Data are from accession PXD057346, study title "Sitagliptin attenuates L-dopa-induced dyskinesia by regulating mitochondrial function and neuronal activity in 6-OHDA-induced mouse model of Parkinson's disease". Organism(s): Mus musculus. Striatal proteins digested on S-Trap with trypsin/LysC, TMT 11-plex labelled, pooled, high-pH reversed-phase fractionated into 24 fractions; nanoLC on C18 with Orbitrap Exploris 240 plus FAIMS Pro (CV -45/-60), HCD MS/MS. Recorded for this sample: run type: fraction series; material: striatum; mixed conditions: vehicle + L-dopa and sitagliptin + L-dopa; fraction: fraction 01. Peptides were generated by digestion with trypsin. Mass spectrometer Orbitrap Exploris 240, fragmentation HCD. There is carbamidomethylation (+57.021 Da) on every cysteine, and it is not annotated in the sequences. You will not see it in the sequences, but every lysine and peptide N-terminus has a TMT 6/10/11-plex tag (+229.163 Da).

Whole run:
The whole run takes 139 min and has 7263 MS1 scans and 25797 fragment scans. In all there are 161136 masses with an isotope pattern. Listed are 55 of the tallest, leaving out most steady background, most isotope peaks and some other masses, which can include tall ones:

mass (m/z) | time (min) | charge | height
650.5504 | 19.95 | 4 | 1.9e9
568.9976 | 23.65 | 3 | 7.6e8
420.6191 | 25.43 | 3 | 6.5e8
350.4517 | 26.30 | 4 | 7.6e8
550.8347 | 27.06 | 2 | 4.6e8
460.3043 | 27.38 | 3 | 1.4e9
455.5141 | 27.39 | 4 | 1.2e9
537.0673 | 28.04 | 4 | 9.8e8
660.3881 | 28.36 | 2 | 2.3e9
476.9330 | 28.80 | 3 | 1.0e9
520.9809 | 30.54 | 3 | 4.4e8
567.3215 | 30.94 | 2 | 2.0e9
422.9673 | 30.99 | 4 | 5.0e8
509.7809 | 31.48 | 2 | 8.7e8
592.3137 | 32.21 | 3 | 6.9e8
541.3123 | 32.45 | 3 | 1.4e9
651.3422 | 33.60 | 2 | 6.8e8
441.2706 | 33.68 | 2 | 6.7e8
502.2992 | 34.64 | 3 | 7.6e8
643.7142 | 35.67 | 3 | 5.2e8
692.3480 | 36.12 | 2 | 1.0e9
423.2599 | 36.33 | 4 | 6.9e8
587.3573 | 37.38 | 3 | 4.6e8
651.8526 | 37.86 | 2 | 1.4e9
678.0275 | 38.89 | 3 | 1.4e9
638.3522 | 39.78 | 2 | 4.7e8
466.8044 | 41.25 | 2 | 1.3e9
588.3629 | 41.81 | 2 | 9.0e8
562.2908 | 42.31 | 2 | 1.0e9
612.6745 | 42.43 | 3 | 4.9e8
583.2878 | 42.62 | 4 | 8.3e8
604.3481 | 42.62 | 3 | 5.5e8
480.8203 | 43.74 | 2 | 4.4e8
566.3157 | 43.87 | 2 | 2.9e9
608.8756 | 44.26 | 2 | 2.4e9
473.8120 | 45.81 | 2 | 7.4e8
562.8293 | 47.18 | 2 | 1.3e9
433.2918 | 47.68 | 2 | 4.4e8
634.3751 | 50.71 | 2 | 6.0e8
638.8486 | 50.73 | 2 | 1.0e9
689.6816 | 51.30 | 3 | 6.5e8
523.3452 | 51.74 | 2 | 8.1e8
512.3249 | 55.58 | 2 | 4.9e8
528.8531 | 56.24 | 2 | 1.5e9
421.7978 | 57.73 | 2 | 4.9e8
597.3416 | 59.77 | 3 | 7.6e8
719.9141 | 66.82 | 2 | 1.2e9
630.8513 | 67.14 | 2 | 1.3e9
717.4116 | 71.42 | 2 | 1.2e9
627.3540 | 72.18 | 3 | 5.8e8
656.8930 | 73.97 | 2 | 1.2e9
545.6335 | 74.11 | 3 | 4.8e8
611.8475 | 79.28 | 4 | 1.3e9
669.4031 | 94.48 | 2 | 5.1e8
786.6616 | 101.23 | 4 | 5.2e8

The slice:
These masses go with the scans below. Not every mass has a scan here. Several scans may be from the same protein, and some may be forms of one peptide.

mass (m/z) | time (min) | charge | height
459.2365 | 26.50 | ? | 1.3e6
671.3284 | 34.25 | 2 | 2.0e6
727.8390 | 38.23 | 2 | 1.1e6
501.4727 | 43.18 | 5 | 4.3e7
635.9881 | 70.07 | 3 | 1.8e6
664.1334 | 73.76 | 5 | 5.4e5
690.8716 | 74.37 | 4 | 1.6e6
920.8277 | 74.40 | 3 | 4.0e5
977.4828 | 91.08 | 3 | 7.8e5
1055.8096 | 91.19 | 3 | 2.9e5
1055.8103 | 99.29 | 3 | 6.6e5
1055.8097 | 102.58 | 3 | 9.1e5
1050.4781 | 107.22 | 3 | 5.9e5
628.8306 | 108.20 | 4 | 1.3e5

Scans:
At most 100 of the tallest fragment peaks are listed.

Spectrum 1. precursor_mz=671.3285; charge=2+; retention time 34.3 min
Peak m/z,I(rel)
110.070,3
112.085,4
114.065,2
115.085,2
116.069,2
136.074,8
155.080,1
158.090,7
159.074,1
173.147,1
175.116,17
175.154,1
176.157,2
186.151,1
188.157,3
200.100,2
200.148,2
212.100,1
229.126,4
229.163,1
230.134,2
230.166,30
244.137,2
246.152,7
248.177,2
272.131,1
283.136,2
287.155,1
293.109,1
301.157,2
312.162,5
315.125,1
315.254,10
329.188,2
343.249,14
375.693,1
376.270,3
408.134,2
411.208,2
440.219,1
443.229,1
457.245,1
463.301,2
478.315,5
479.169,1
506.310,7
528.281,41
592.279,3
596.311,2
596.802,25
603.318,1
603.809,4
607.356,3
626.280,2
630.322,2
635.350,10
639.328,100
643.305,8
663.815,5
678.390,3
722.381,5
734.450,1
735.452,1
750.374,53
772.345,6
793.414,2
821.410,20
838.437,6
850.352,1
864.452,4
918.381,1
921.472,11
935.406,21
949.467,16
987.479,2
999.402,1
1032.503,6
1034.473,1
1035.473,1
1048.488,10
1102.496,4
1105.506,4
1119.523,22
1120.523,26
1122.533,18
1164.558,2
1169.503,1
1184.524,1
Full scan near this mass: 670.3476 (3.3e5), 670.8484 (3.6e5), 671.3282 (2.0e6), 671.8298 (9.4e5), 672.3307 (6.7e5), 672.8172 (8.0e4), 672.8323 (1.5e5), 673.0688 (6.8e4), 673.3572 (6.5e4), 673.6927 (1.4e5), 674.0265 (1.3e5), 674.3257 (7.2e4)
Sequence: LYEDAQM[+15.9949]AR [near certain, 99%]
From: Rap guanine nucleotide exchange factor 2 (Rapgef2, Q8CHG7)
Fragment assignments: R-NH3 immonium 112.085, Y immonium 136.074, y1-NH3 158.090, y1 175.116, y2-NH3 229.126, whole tag 230.166, y2 246.152, DAQ internal 315.125, a1 315.254, y3-CH4SO 329.188, b1 343.249, YED internal 408.134, y4-CH4SO 457.245, a2 478.315, YEDA internal 479.169, b2 506.310, y5-CH4SO 528.281, y5 592.279, a3 607.356, b3 635.350, prec-CH4SO^2+ 639.328, y6-CH4SO 643.305, a4 722.381, b4 750.374, y7-CH4SO 772.345, a5 793.414, b5 821.410, a6 921.472, y8-CH4SO 935.406, b6 949.467, y8 999.402, b7-CH4SO 1032.503

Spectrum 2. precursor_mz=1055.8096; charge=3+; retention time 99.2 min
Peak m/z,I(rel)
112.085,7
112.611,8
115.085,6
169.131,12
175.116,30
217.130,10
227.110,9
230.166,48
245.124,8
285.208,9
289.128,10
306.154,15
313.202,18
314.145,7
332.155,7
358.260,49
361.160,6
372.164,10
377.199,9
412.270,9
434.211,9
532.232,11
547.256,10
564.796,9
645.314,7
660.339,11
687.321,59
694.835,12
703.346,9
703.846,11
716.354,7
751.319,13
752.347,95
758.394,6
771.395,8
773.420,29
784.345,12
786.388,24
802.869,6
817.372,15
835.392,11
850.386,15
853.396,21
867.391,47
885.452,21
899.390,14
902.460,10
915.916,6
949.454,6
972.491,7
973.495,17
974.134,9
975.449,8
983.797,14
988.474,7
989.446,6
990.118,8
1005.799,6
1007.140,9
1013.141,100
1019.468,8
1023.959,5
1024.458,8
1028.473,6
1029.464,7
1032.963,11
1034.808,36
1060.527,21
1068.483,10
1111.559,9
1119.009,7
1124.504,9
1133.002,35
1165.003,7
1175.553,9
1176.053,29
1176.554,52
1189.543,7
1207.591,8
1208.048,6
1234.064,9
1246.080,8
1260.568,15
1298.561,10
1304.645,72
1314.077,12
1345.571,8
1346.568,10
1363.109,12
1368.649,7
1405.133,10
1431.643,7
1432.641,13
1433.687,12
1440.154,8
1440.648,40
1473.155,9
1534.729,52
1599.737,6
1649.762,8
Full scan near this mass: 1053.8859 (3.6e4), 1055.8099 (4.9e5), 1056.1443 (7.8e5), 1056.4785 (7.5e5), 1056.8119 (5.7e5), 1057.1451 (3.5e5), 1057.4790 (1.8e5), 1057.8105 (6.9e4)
Sequence: M[+15.9949]VCDVVSRMEDTEPFSAELLSAM[+15.9949]MR [very likely, 90%]
From: Guanine nucleotide-binding protein G(o) subunit alpha (Gnao1, P18872)
Fragment assignments: R-NH3 immonium 112.085, y1 175.116, whole tag 230.166, y2-NH3 289.128, y2 306.154, b1 377.199, b2-CH4SO 412.270, y5-CH4SO 547.256, y6-CH4SO 660.339, b4-CH4SO 687.321, b4 751.319, y7-CH4SO 773.420, b11^2+ 784.345, b5-CH4SO 786.388, b5 850.386, b6-CH4SO 885.452, b13^2+ 899.390, y8-CH4SO 902.460, b6 949.454, b7-CH4SO 972.491, y9-CH4SO 973.495, y10-CH4SO 1060.527, b18^2+ 1165.003, b8-NH3 1175.553, y21-CH4SO^2+ 1176.053, y21-CH4SO^2+ isotope 1176.554, y11-CH4SO 1207.591, y21^2+ 1208.048, y12-CH4SO 1304.645, y23^2+ 1345.571, y12 1368.649, y13-CH4SO 1433.687, y14-CH4SO 1534.729, y15-CH4SO 1649.762

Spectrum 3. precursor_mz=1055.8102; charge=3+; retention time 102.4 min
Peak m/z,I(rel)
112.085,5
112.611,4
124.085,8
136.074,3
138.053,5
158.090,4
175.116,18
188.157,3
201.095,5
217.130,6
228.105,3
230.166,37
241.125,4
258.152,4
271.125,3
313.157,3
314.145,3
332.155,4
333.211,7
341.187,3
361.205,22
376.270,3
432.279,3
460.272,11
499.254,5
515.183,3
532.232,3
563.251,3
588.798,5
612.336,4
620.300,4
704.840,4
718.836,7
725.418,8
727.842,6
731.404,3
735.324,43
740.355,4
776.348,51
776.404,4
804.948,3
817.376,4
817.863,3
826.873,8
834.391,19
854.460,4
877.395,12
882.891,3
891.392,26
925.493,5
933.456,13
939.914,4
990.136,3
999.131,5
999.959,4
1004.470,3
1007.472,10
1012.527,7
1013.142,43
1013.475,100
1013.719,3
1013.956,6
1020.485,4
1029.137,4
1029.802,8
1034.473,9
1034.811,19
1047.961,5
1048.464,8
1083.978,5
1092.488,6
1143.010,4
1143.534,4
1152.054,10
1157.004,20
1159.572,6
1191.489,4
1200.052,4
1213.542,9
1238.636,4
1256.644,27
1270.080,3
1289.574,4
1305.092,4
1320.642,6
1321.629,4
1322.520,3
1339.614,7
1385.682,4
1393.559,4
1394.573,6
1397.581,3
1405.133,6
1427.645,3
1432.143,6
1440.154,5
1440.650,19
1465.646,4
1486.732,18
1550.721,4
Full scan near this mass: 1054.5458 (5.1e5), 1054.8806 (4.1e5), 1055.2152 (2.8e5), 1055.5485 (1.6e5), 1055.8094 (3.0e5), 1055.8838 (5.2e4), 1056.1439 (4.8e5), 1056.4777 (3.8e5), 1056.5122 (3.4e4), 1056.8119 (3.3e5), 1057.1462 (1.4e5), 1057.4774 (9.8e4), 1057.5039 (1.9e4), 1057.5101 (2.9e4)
Sequence: MVCDVVSRMEDTEPFSAELLSAM[+15.9949]M[+15.9949]R [near certain, 99%]
From: Guanine nucleotide-binding protein G(o) subunit alpha (Gnao1, P18872)
Fragment assignments: R-NH3 immonium 112.085, y1-NH3 158.090, y1 175.116, whole tag 230.166, y2-CH4SO 258.152, PFS-H2O internal 314.145, PFS internal 332.155, a1 333.211, b1 361.205, a2 432.279, b2 460.272, PFSAE internal 532.232, y5-CH4SO 563.251, b8^2+ 588.798, b3 620.300, b10^2+ 718.836, b4 735.324, b11^2+ 776.348, b12-H2O^2+ 817.863, b12^2+ 826.873, b5 834.391, b13^2+ 891.392, b6 933.456, b14^2+ 939.914, b7 1020.485, prec-CH4SO^3+ 1034.473, prec-CH4SO^3+ isotope 1034.811, b16-H2O^2+ 1047.961, b16-H2O^2+ isotope 1048.464, b17-NH3^2+ 1083.978, b17^2+ 1092.488, b18^2+ 1157.004, b8-NH3 1159.572, b19^2+ 1213.542, b20^2+ 1270.080, b21-NH3^2+ 1305.092, y12-CH4SO 1320.642, y14-CH4SO 1550.721

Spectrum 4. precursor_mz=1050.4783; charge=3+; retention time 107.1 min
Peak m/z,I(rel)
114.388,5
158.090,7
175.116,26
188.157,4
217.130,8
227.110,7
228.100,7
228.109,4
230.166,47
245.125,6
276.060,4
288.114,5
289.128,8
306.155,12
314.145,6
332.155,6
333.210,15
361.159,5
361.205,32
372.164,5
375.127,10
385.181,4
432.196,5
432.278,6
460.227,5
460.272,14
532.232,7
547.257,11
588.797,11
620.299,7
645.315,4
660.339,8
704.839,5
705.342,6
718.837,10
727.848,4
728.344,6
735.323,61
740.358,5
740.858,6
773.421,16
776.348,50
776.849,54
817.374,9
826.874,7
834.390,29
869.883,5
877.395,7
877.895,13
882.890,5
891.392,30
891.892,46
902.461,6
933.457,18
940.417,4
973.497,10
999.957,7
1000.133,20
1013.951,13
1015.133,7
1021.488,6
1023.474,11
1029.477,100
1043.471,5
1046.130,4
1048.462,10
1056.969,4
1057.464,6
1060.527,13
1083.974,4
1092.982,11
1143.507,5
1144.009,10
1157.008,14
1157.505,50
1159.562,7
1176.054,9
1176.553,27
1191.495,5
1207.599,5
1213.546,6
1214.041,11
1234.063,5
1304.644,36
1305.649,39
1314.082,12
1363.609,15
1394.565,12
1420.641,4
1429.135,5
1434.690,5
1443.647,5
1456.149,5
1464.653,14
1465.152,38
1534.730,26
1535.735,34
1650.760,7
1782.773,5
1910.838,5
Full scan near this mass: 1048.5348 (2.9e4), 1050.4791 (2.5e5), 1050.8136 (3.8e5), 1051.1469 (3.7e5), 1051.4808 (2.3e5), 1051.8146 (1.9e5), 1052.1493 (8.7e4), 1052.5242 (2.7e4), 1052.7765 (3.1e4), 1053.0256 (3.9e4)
Against scan 2, this peptide measures about 15.99 Da lighter. Recurring here: that scan's y1 and y2. Moved by the same mass, divided by the ion's charge: that scan's b1 to 361.205, b4 to 735.323, b5 to 834.390, b6 to 933.457, b11^2+ to 776.348.
Sequence: MVCDVVSRMEDTEPFSAELLSAM[+15.9949]MR [near certain, 98%]
From: Guanine nucleotide-binding protein G(o) subunit alpha (Gnao1, P18872)
Fragment assignments: y1-NH3 158.090, y1 175.116, whole tag 230.166, SAE internal 288.114, y2-NH3 289.128, y2 306.155, PFS-H2O internal 314.145, PFS internal 332.155, a1 333.210, b1 361.205, VCD internal 375.127, a2 432.278, y4-CH4SO 460.227, b2 460.272, PFSAE internal 532.232, y5-CH4SO 547.257, b8^2+ 588.797, b3 620.299, b9-H2O^2+ 645.315, y6-CH4SO 660.339, b10^2+ 718.837, b4 735.323, y7-CH4SO 773.421, b11^2+ 776.348, b11^2+ isotope 776.849, b12^2+ 826.874, b5 834.390, b13^2+ 891.392, b13^2+ isotope 891.892, y8-CH4SO 902.461, b6 933.457, y9-CH4SO 973.497, b16-NH3^2+ 1048.462, b16^2+ 1056.969, b16^2+ isotope 1057.464, y10-CH4SO 1060.527, b17-NH3^2+ 1083.974, b18^2+ 1157.008, b8-NH3 1159.562, y11-CH4SO 1207.599, b19^2+ 1213.546, b19^2+ isotope 1214.041, y12-CH4SO 1304.644, y12-CH4SO isotope 1305.649, y14-CH4SO 1534.730, y14-CH4SO isotope 1535.735

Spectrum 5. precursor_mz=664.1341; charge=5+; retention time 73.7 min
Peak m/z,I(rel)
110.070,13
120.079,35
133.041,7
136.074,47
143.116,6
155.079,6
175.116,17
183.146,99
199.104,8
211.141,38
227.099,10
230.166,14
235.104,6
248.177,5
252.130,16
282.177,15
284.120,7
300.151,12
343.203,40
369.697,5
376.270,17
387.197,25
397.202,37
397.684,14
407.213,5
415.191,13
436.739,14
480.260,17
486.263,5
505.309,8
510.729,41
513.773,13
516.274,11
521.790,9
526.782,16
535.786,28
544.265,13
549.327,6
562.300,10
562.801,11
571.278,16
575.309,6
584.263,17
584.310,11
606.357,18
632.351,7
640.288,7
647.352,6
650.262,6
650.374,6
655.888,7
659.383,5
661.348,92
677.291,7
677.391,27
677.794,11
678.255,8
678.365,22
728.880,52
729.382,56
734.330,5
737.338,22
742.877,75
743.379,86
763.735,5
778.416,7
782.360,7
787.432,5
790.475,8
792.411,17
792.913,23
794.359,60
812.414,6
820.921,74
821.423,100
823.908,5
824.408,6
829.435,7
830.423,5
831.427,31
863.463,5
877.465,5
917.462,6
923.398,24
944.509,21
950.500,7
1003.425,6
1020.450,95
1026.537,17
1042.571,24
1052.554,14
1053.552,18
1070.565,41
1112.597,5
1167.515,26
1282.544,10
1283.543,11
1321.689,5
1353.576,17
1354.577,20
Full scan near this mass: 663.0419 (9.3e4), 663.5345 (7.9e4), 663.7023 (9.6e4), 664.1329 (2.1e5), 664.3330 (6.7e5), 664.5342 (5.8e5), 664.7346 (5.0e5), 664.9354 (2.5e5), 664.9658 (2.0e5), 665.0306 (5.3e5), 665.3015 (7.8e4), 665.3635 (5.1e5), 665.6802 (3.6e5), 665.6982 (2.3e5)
Sequence: YREPPPTPPGYVGIPIADFPEGPCHPAR [near certain, 99%]
From: Rap guanine nucleotide exchange factor 2 (Rapgef2, Q8CHG7)
Fragment assignments: H immonium 110.070, F immonium 120.079, C(cam) immonium 133.041, Y immonium 136.074, PG internal 155.079, y1 175.116, IP-CO internal 183.146, PT internal 199.104, IP internal 211.141, EP internal 227.099, whole tag 230.166, PPG internal 252.130, PIA internal 282.177, PEG internal 284.120, IAD internal 300.151, y3 343.203, PIAD internal 397.202, y7^2+ 397.684, PPGY internal 415.191, b5^2+ 436.739, y4 480.260, y9^2+ 510.729, b7-H2O^2+ 526.782, b7^2+ 535.786, PIADF internal 544.265, b2 549.327, PPGYVG internal 571.278, b8-H2O^2+ 575.309, y10^2+ 584.263, b8^2+ 584.310, y5 640.288, a3 650.374, b10^2+ 661.348, y12^2+ 677.291, y12^2+ isotope 677.794, PEGPCH internal 678.255, b3 678.365, y6 737.338, b11^2+ 742.877, b11^2+ isotope 743.379, y14^2+ 782.360, b12^2+ 792.411, b12^2+ isotope 792.913, y7 794.359, b13-NH3^2+ 812.414, b13^2+ 820.921, b13^2+ isotope 821.423, b14^2+ 877.465, y8 923.398, y9-NH3 1003.425, y9 1020.450, a7 1042.571, b7-H2O 1052.554, b7-H2O isotope 1053.552, b7 1070.565, y10 1167.515, y11 1282.544, y11 isotope 1283.543, b10 1321.689, y12 1353.576, y12 isotope 1354.577
Likely also present: IGEGSTGIVCIATEK/3 at m/z 665.03, with y1 376.270, y2 505.309, y3 606.357, y4 677.391, y5 790.475, b7 831.427, b8 944.509, y6 950.500

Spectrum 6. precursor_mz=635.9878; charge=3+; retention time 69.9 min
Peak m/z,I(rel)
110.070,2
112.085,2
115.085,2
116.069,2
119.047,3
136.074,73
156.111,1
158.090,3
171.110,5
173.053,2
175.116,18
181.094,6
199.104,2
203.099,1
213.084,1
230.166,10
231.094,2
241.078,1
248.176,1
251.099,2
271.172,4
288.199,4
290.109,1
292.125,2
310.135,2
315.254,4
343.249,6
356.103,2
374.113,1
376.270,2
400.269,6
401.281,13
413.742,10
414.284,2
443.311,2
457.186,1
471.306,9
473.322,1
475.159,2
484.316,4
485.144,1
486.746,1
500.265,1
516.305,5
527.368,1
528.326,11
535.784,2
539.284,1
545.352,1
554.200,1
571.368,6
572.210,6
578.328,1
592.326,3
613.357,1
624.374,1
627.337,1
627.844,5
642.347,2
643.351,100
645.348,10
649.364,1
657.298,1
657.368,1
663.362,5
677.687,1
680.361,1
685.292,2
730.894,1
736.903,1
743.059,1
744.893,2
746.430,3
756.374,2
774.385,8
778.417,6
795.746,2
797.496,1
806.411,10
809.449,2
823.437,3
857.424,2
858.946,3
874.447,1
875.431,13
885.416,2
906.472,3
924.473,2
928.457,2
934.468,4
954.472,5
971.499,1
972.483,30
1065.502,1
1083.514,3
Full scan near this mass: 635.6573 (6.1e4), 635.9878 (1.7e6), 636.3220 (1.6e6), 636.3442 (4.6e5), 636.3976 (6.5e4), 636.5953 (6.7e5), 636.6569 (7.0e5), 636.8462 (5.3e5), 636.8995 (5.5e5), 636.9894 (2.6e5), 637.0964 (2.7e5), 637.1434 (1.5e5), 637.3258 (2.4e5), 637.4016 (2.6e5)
Sequence: IGAGDYQPTEQ[+0.9840]DILR [near certain, 99%]
From: Guanine nucleotide-binding protein G(o) subunit alpha (Gnao1, P18872)
Fragment assignments: R-NH3 immonium 112.085, Y immonium 136.074, y1-NH3 158.090, PT-CO internal 171.110, GD internal 173.053, y1 175.116, PT-H2O internal 181.094, PT internal 199.104, TE-CO internal 203.099, TE-H2O internal 213.084, whole tag 230.166, TE internal 231.094, y2-NH3 271.172, y2 288.199, YQ internal 292.125, a1 315.254, b1 343.249, EQ[+0.9840]D-H2O internal 356.103, EQ[+0.9840]D internal 374.113, b2 400.269, y3 401.281, a3 443.311, PTEQ[+0.9840] internal 457.186, b3 471.306, TEQ[+0.9840]D internal 475.159, y8^2+ 486.746, y4 516.305, b4 528.326, PTEQ[+0.9840]D internal 572.210, y5-H2O 627.337, b5 643.351, y5 645.348, PTEQ[+0.9840]DI internal 685.292, y6-H2O 756.374, y6 774.385, a6 778.417, b6 806.411, y7-H2O 857.424, y7 875.431, a7 906.472, b7 934.468, y8-H2O 954.472, y8 972.483, y9-NH3 1083.514

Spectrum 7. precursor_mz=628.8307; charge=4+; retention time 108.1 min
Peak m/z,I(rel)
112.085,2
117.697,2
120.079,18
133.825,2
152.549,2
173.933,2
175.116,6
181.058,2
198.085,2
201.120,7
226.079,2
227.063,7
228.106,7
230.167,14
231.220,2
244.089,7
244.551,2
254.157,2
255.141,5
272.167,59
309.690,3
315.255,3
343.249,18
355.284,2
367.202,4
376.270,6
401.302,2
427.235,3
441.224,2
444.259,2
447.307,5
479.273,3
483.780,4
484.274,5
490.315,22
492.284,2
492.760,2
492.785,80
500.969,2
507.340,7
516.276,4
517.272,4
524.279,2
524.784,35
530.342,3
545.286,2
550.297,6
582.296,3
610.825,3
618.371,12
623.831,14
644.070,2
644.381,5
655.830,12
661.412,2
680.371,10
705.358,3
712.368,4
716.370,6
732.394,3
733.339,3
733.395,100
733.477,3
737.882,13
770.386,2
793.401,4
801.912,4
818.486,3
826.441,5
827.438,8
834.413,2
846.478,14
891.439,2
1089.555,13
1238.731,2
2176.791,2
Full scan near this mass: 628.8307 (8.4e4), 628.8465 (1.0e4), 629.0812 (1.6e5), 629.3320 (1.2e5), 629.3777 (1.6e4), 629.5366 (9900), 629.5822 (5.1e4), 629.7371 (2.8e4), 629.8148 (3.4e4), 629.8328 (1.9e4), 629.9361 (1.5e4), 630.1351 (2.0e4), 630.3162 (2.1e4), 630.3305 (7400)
Sequence: LFQDLQDLFDPSRNM[+15.9949]AK [near certain, 99%]
From: Rap guanine nucleotide exchange factor 2 (Rapgef2, Q8CHG7)
Fragment assignments: R-NH3 immonium 112.085, F immonium 120.079, whole tag 230.167, a1 315.255, b1 343.249, y1 376.270, y2 447.307, b2 490.315, y7-CH4SO^2+ 492.785, y7^2+ 524.784, y3-CH4SO 530.342, y8-CH4SO^2+ 550.297, y8^2+ 582.296, b3 618.371, y9-CH4SO^2+ 623.831, y4-CH4SO 644.381, y9^2+ 655.830, y10-CH4SO^2+ 680.371, y10^2+ 712.368, b4-NH3 716.370, b4 733.395, a5 818.486, b5 846.478, b7 1089.555

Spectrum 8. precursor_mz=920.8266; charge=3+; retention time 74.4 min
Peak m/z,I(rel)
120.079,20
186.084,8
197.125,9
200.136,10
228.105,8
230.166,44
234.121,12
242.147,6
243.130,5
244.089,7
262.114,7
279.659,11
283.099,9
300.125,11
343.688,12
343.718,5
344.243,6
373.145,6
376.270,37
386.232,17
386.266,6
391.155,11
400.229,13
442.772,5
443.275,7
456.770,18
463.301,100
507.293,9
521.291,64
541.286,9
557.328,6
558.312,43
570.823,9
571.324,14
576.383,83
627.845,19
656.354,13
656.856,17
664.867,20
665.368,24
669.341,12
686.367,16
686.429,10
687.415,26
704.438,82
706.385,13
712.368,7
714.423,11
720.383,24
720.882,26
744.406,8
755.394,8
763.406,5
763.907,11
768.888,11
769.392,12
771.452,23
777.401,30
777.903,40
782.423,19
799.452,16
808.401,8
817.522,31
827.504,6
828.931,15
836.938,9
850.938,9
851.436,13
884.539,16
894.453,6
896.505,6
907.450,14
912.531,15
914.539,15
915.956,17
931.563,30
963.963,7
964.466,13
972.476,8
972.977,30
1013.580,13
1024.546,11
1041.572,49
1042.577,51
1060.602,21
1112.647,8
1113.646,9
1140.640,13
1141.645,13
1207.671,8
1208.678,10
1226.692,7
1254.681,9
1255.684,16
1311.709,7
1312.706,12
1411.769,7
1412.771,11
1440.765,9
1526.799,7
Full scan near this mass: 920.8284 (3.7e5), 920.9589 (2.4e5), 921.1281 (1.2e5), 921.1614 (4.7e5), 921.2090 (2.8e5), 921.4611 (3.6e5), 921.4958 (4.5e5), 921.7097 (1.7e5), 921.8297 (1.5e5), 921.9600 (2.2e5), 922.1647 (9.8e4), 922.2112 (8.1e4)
Sequence: RGDQILEVNGQNFENIQLSK [near certain, 99%]
From: Rap guanine nucleotide exchange factor 2 (Rapgef2, Q8CHG7)
Fragment assignments: F immonium 120.079, GQ internal 186.084, whole tag 230.166, NF-CO internal 234.121, QI internal 242.147, LE internal 243.130, DQ internal 244.089, NF internal 262.114, b3^2+ 279.659, NGQ internal 300.125, b4^2+ 343.688, y4-H2O^2+ 343.718, NFE-H2O internal 373.145, y1 376.270, b1 386.266, NFE internal 391.155, b5^2+ 400.229, b6^2+ 456.770, y2 463.301, b7^2+ 521.291, b3-NH3 541.286, b3 558.312, b8^2+ 570.823, y3 576.383, b9^2+ 627.845, b10^2+ 656.354, b10^2+ isotope 656.856, b4-NH3 669.341, b4 686.367, y4-H2O 686.429, y4-NH3 687.415, y4 704.438, b11^2+ 720.383, b11^2+ isotope 720.882, b12-NH3^2+ 768.888, b12-NH3^2+ isotope 769.392, a5 771.452, b12^2+ 777.401, b12^2+ isotope 777.903, b5-NH3 782.423, b5 799.452, y5 817.522, b13^2+ 850.938, b13^2+ isotope 851.436, a6 884.539, b6 912.531, y6-NH3 914.539, y6 931.563, b15-NH3^2+ 963.963, b15-NH3^2+ isotope 964.466, b15^2+ 972.476, a7 1013.580, b7-NH3 1024.546, b7 1041.572, b7 isotope 1042.577, y7 1060.602, a8 1112.647, a8 isotope 1113.646, b8 1140.640, b8 isotope 1141.645, y8 1207.671, y8 isotope 1208.678, a9 1226.692, b9 1254.681, b10 1311.709

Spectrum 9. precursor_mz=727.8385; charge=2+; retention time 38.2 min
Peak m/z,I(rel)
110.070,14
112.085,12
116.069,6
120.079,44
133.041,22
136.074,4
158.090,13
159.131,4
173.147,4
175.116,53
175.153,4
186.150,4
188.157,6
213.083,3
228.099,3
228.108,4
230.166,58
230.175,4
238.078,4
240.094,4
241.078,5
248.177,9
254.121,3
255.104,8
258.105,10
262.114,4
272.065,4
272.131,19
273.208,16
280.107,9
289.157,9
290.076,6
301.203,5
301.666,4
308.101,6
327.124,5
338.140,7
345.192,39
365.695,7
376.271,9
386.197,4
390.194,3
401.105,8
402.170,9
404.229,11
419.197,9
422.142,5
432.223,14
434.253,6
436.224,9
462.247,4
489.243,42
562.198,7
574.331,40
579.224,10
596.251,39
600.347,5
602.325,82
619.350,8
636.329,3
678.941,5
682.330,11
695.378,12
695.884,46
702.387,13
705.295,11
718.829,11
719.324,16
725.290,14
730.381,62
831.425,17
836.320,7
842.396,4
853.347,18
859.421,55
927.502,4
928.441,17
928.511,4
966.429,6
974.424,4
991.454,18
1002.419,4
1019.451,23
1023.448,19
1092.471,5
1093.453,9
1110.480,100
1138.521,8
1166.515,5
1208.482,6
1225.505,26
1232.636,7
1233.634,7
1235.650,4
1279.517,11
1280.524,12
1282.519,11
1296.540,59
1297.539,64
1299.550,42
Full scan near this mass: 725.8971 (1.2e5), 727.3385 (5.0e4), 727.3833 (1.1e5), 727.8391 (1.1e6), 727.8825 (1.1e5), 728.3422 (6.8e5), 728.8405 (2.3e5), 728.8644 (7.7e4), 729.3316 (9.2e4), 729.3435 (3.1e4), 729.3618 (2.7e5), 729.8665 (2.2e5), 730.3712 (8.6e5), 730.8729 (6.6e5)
Sequence: DSGIQECFNR [near certain, 99%]
From: Guanine nucleotide-binding protein G(o) subunit alpha (Gnao1, P18872)
Fragment assignments: R-NH3 immonium 112.085, F immonium 120.079, C(cam) immonium 133.041, y1-NH3 158.090, y1 175.116, whole tag 230.166, QE-H2O internal 240.094, QE internal 258.105, FN internal 262.114, EC-H2O internal 272.065, y2-NH3 272.131, CF-CO internal 280.107, y2 289.157, EC internal 290.076, CF internal 308.101, b1 345.192, SGIQ internal 386.197, a2 404.229, y3-NH3 419.197, CFN internal 422.142, b2 432.223, y3 436.224, b3 489.243, a4 574.331, y4-NH3 579.224, y4 596.251, b4 602.325, a5 702.387, prec-H2O^2+ 718.829, prec-NH3^2+ 719.324, y5 725.290, b5 730.381, a6 831.425, y6-NH3 836.320, b6-NH3 842.396, y6 853.347, b6 859.421, y7 966.429, a7 991.454, b7-NH3 1002.419, b7 1019.451, y8 1023.448, y9-H2O 1092.471, y9-NH3 1093.453, y9 1110.480, a8 1138.521, b8 1166.515

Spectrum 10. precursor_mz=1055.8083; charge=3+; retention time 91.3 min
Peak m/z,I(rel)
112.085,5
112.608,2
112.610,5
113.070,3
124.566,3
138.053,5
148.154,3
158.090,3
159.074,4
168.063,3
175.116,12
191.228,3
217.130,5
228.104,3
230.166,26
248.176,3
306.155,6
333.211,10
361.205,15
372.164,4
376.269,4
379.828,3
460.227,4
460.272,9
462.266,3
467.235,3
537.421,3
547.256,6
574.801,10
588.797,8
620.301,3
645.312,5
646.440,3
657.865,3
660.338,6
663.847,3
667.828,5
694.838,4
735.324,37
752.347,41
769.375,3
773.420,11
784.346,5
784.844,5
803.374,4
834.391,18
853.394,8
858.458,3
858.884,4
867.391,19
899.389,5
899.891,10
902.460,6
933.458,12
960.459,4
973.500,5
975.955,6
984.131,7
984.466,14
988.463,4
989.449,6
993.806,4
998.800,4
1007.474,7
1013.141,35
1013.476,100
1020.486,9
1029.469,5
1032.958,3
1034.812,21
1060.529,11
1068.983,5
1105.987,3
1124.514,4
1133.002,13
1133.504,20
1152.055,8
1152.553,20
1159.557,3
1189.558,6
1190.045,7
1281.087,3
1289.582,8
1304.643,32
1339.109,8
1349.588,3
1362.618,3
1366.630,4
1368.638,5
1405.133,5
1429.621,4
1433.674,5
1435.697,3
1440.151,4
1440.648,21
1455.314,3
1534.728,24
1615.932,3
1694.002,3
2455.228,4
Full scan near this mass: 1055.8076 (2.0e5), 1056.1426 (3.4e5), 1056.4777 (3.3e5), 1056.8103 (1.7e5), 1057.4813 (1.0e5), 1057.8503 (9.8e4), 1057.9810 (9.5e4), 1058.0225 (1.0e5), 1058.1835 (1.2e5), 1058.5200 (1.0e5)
Same precursor as scan 2, but 8 min earlier. A modification may sit on another residue here, which would move the fragments between the two sites. The peaks in common include scan 2's b11^2+, b13^2+, y1, y2 and y12.
Sequence: MVCDVVSRM[+15.9949]EDTEPFSAELLSAM[+15.9949]MR [very likely, 90%] / MVCDVVSRM[+15.9949]EDTEPFSAELLSAMM[+15.9949]R [long shot, 5%]
The fragments leave the site open.
From: Guanine nucleotide-binding protein G(o) subunit alpha (Gnao1, P18872)
Fragment assignments (top candidate): R-NH3 immonium 112.085, y1-NH3 158.090, y1 175.116, whole tag 230.166, y2 306.155, a1 333.211, b1 361.205, y4-CH4SO 460.227, b2 460.272, y5-CH4SO 547.256, b8^2+ 588.797, b3 620.301, y6-CH4SO 660.338, b4 735.324, y7-CH4SO 773.420, b11^2+ 784.346, b11^2+ isotope 784.844, b5 834.391, b13^2+ 899.389, y8-CH4SO 902.460, b6 933.458, y9-CH4SO 973.500, b7 1020.486, y10-CH4SO 1060.529, b8-NH3 1159.557, y12-CH4SO 1304.643, y12 1368.638, y14-CH4SO 1534.728

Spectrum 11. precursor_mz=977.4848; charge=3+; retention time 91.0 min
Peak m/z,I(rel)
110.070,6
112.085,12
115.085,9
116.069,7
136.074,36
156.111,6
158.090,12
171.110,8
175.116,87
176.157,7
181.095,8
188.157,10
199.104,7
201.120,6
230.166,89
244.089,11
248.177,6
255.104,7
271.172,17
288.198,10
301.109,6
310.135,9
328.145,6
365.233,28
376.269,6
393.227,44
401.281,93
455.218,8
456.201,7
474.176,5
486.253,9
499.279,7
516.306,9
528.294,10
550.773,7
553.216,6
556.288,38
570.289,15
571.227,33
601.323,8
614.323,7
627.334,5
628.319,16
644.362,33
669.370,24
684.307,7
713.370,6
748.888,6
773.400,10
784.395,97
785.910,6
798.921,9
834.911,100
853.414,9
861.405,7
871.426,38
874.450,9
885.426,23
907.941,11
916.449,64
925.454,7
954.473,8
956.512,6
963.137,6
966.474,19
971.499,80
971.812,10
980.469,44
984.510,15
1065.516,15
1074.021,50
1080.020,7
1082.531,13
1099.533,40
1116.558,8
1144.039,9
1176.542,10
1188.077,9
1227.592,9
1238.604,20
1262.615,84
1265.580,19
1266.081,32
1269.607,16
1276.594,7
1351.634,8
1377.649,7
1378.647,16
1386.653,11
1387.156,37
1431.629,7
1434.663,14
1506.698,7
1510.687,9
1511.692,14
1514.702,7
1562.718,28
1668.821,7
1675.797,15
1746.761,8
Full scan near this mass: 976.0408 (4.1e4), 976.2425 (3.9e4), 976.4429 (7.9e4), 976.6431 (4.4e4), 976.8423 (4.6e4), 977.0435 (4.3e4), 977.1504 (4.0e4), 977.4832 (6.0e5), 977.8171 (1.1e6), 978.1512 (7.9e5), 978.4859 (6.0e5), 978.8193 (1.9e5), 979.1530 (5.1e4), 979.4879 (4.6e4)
Compared with scan 6, this peptide measures about 1024.49 Da heavier. Recurring here: that scan's y1, y2, y3 and y4.
Sequence: YYLDSLDRIGAGDYQPTEQDILR [near certain, 99%]
From: Guanine nucleotide-binding protein G(o) subunit alpha (Gnao1, P18872)
Fragment assignments: R-NH3 immonium 112.085, Y immonium 136.074, y1-NH3 158.090, IG internal 171.110, y1 175.116, PT-H2O internal 181.095, PT internal 199.104, SL internal 201.120, whole tag 230.166, QD internal 244.089, y2-NH3 271.172, y2 288.198, GAGD internal 301.109, PTE-H2O internal 310.135, PTE internal 328.145, a1 365.233, b1 393.227, y3 401.281, QPTE internal 456.201, TEQD internal 474.176, y8^2+ 486.253, y4-NH3 499.279, y4 516.306, a2 528.294, b2 556.288, PTEQD internal 571.227, y5-NH3 627.334, b8^2+ 628.319, y5 644.362, b3 669.370, PTEQDI internal 684.307, b10^2+ 713.370, b11^2+ 748.888, y6 773.400, b4 784.395, b13^2+ 834.911, b5-H2O 853.414, b5 871.426, y7 874.450, b14^2+ 916.449, y8-NH3 954.473, a6 956.512, y8 971.499, prec-NH3^3+ 971.812, b15^2+ 980.469, b6 984.510, y19-NH3^2+ 1065.516, y19^2+ 1074.021, y9-NH3 1082.531, b7 1099.533, b18^2+ 1144.039, y21^2+ 1188.077, b8-NH3 1238.604, y10 1262.615, b20^2+ 1265.580, b20^2+ isotope 1266.081, y22^2+ 1269.607, y11 1377.649, y12 1434.663, y14 1562.718, b13 1668.821, y15 1675.797

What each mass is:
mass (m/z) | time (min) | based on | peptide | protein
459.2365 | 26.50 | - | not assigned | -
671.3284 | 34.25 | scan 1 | LYEDAQM[+15.9949]AR | Rapgef2
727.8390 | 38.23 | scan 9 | DSGIQECFNR | Gnao1
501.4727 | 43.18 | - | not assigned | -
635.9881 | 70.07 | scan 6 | IGAGDYQPTEQ[+0.9840]DILR | Gnao1
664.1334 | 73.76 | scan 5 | YREPPPTPPGYVGIPIADFPEGPCHPAR | Rapgef2
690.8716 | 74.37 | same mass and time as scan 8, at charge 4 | RGDQILEVNGQNFENIQLSK | Rapgef2
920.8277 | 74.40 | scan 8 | RGDQILEVNGQNFENIQLSK | Rapgef2
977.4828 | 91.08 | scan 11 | YYLDSLDRIGAGDYQPTEQDILR | Gnao1
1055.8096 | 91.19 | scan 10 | MVCDVVSRM[+15.9949]EDTEPFSAELLSAM[+15.9949]MR (site uncertain) | Gnao1
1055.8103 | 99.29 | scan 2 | M[+15.9949]VCDVVSRMEDTEPFSAELLSAM[+15.9949]MR | Gnao1
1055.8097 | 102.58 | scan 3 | MVCDVVSRMEDTEPFSAELLSAM[+15.9949]M[+15.9949]R | Gnao1
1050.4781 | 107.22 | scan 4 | MVCDVVSRMEDTEPFSAELLSAM[+15.9949]MR | Gnao1
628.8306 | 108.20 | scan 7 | LFQDLQDLFDPSRNM[+15.9949]AK | Rapgef2

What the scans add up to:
- Scans 1, 5, 7 and 8: 4 peptides of Rap guanine nucleotide exchange factor 2 (Rapgef2, Q8CHG7). These scans cover residues 429-448, 836-852, 967-975 and 1395-1422 of its 1496 residues.
- Scans 2, 3, 4, 6, 9, 10 and 11: 4 peptides of Guanine nucleotide-binding protein G(o) subunit alpha (Gnao1, P18872). These scans cover residues 106-130, 134-143 and 155-177 of its 354 residues.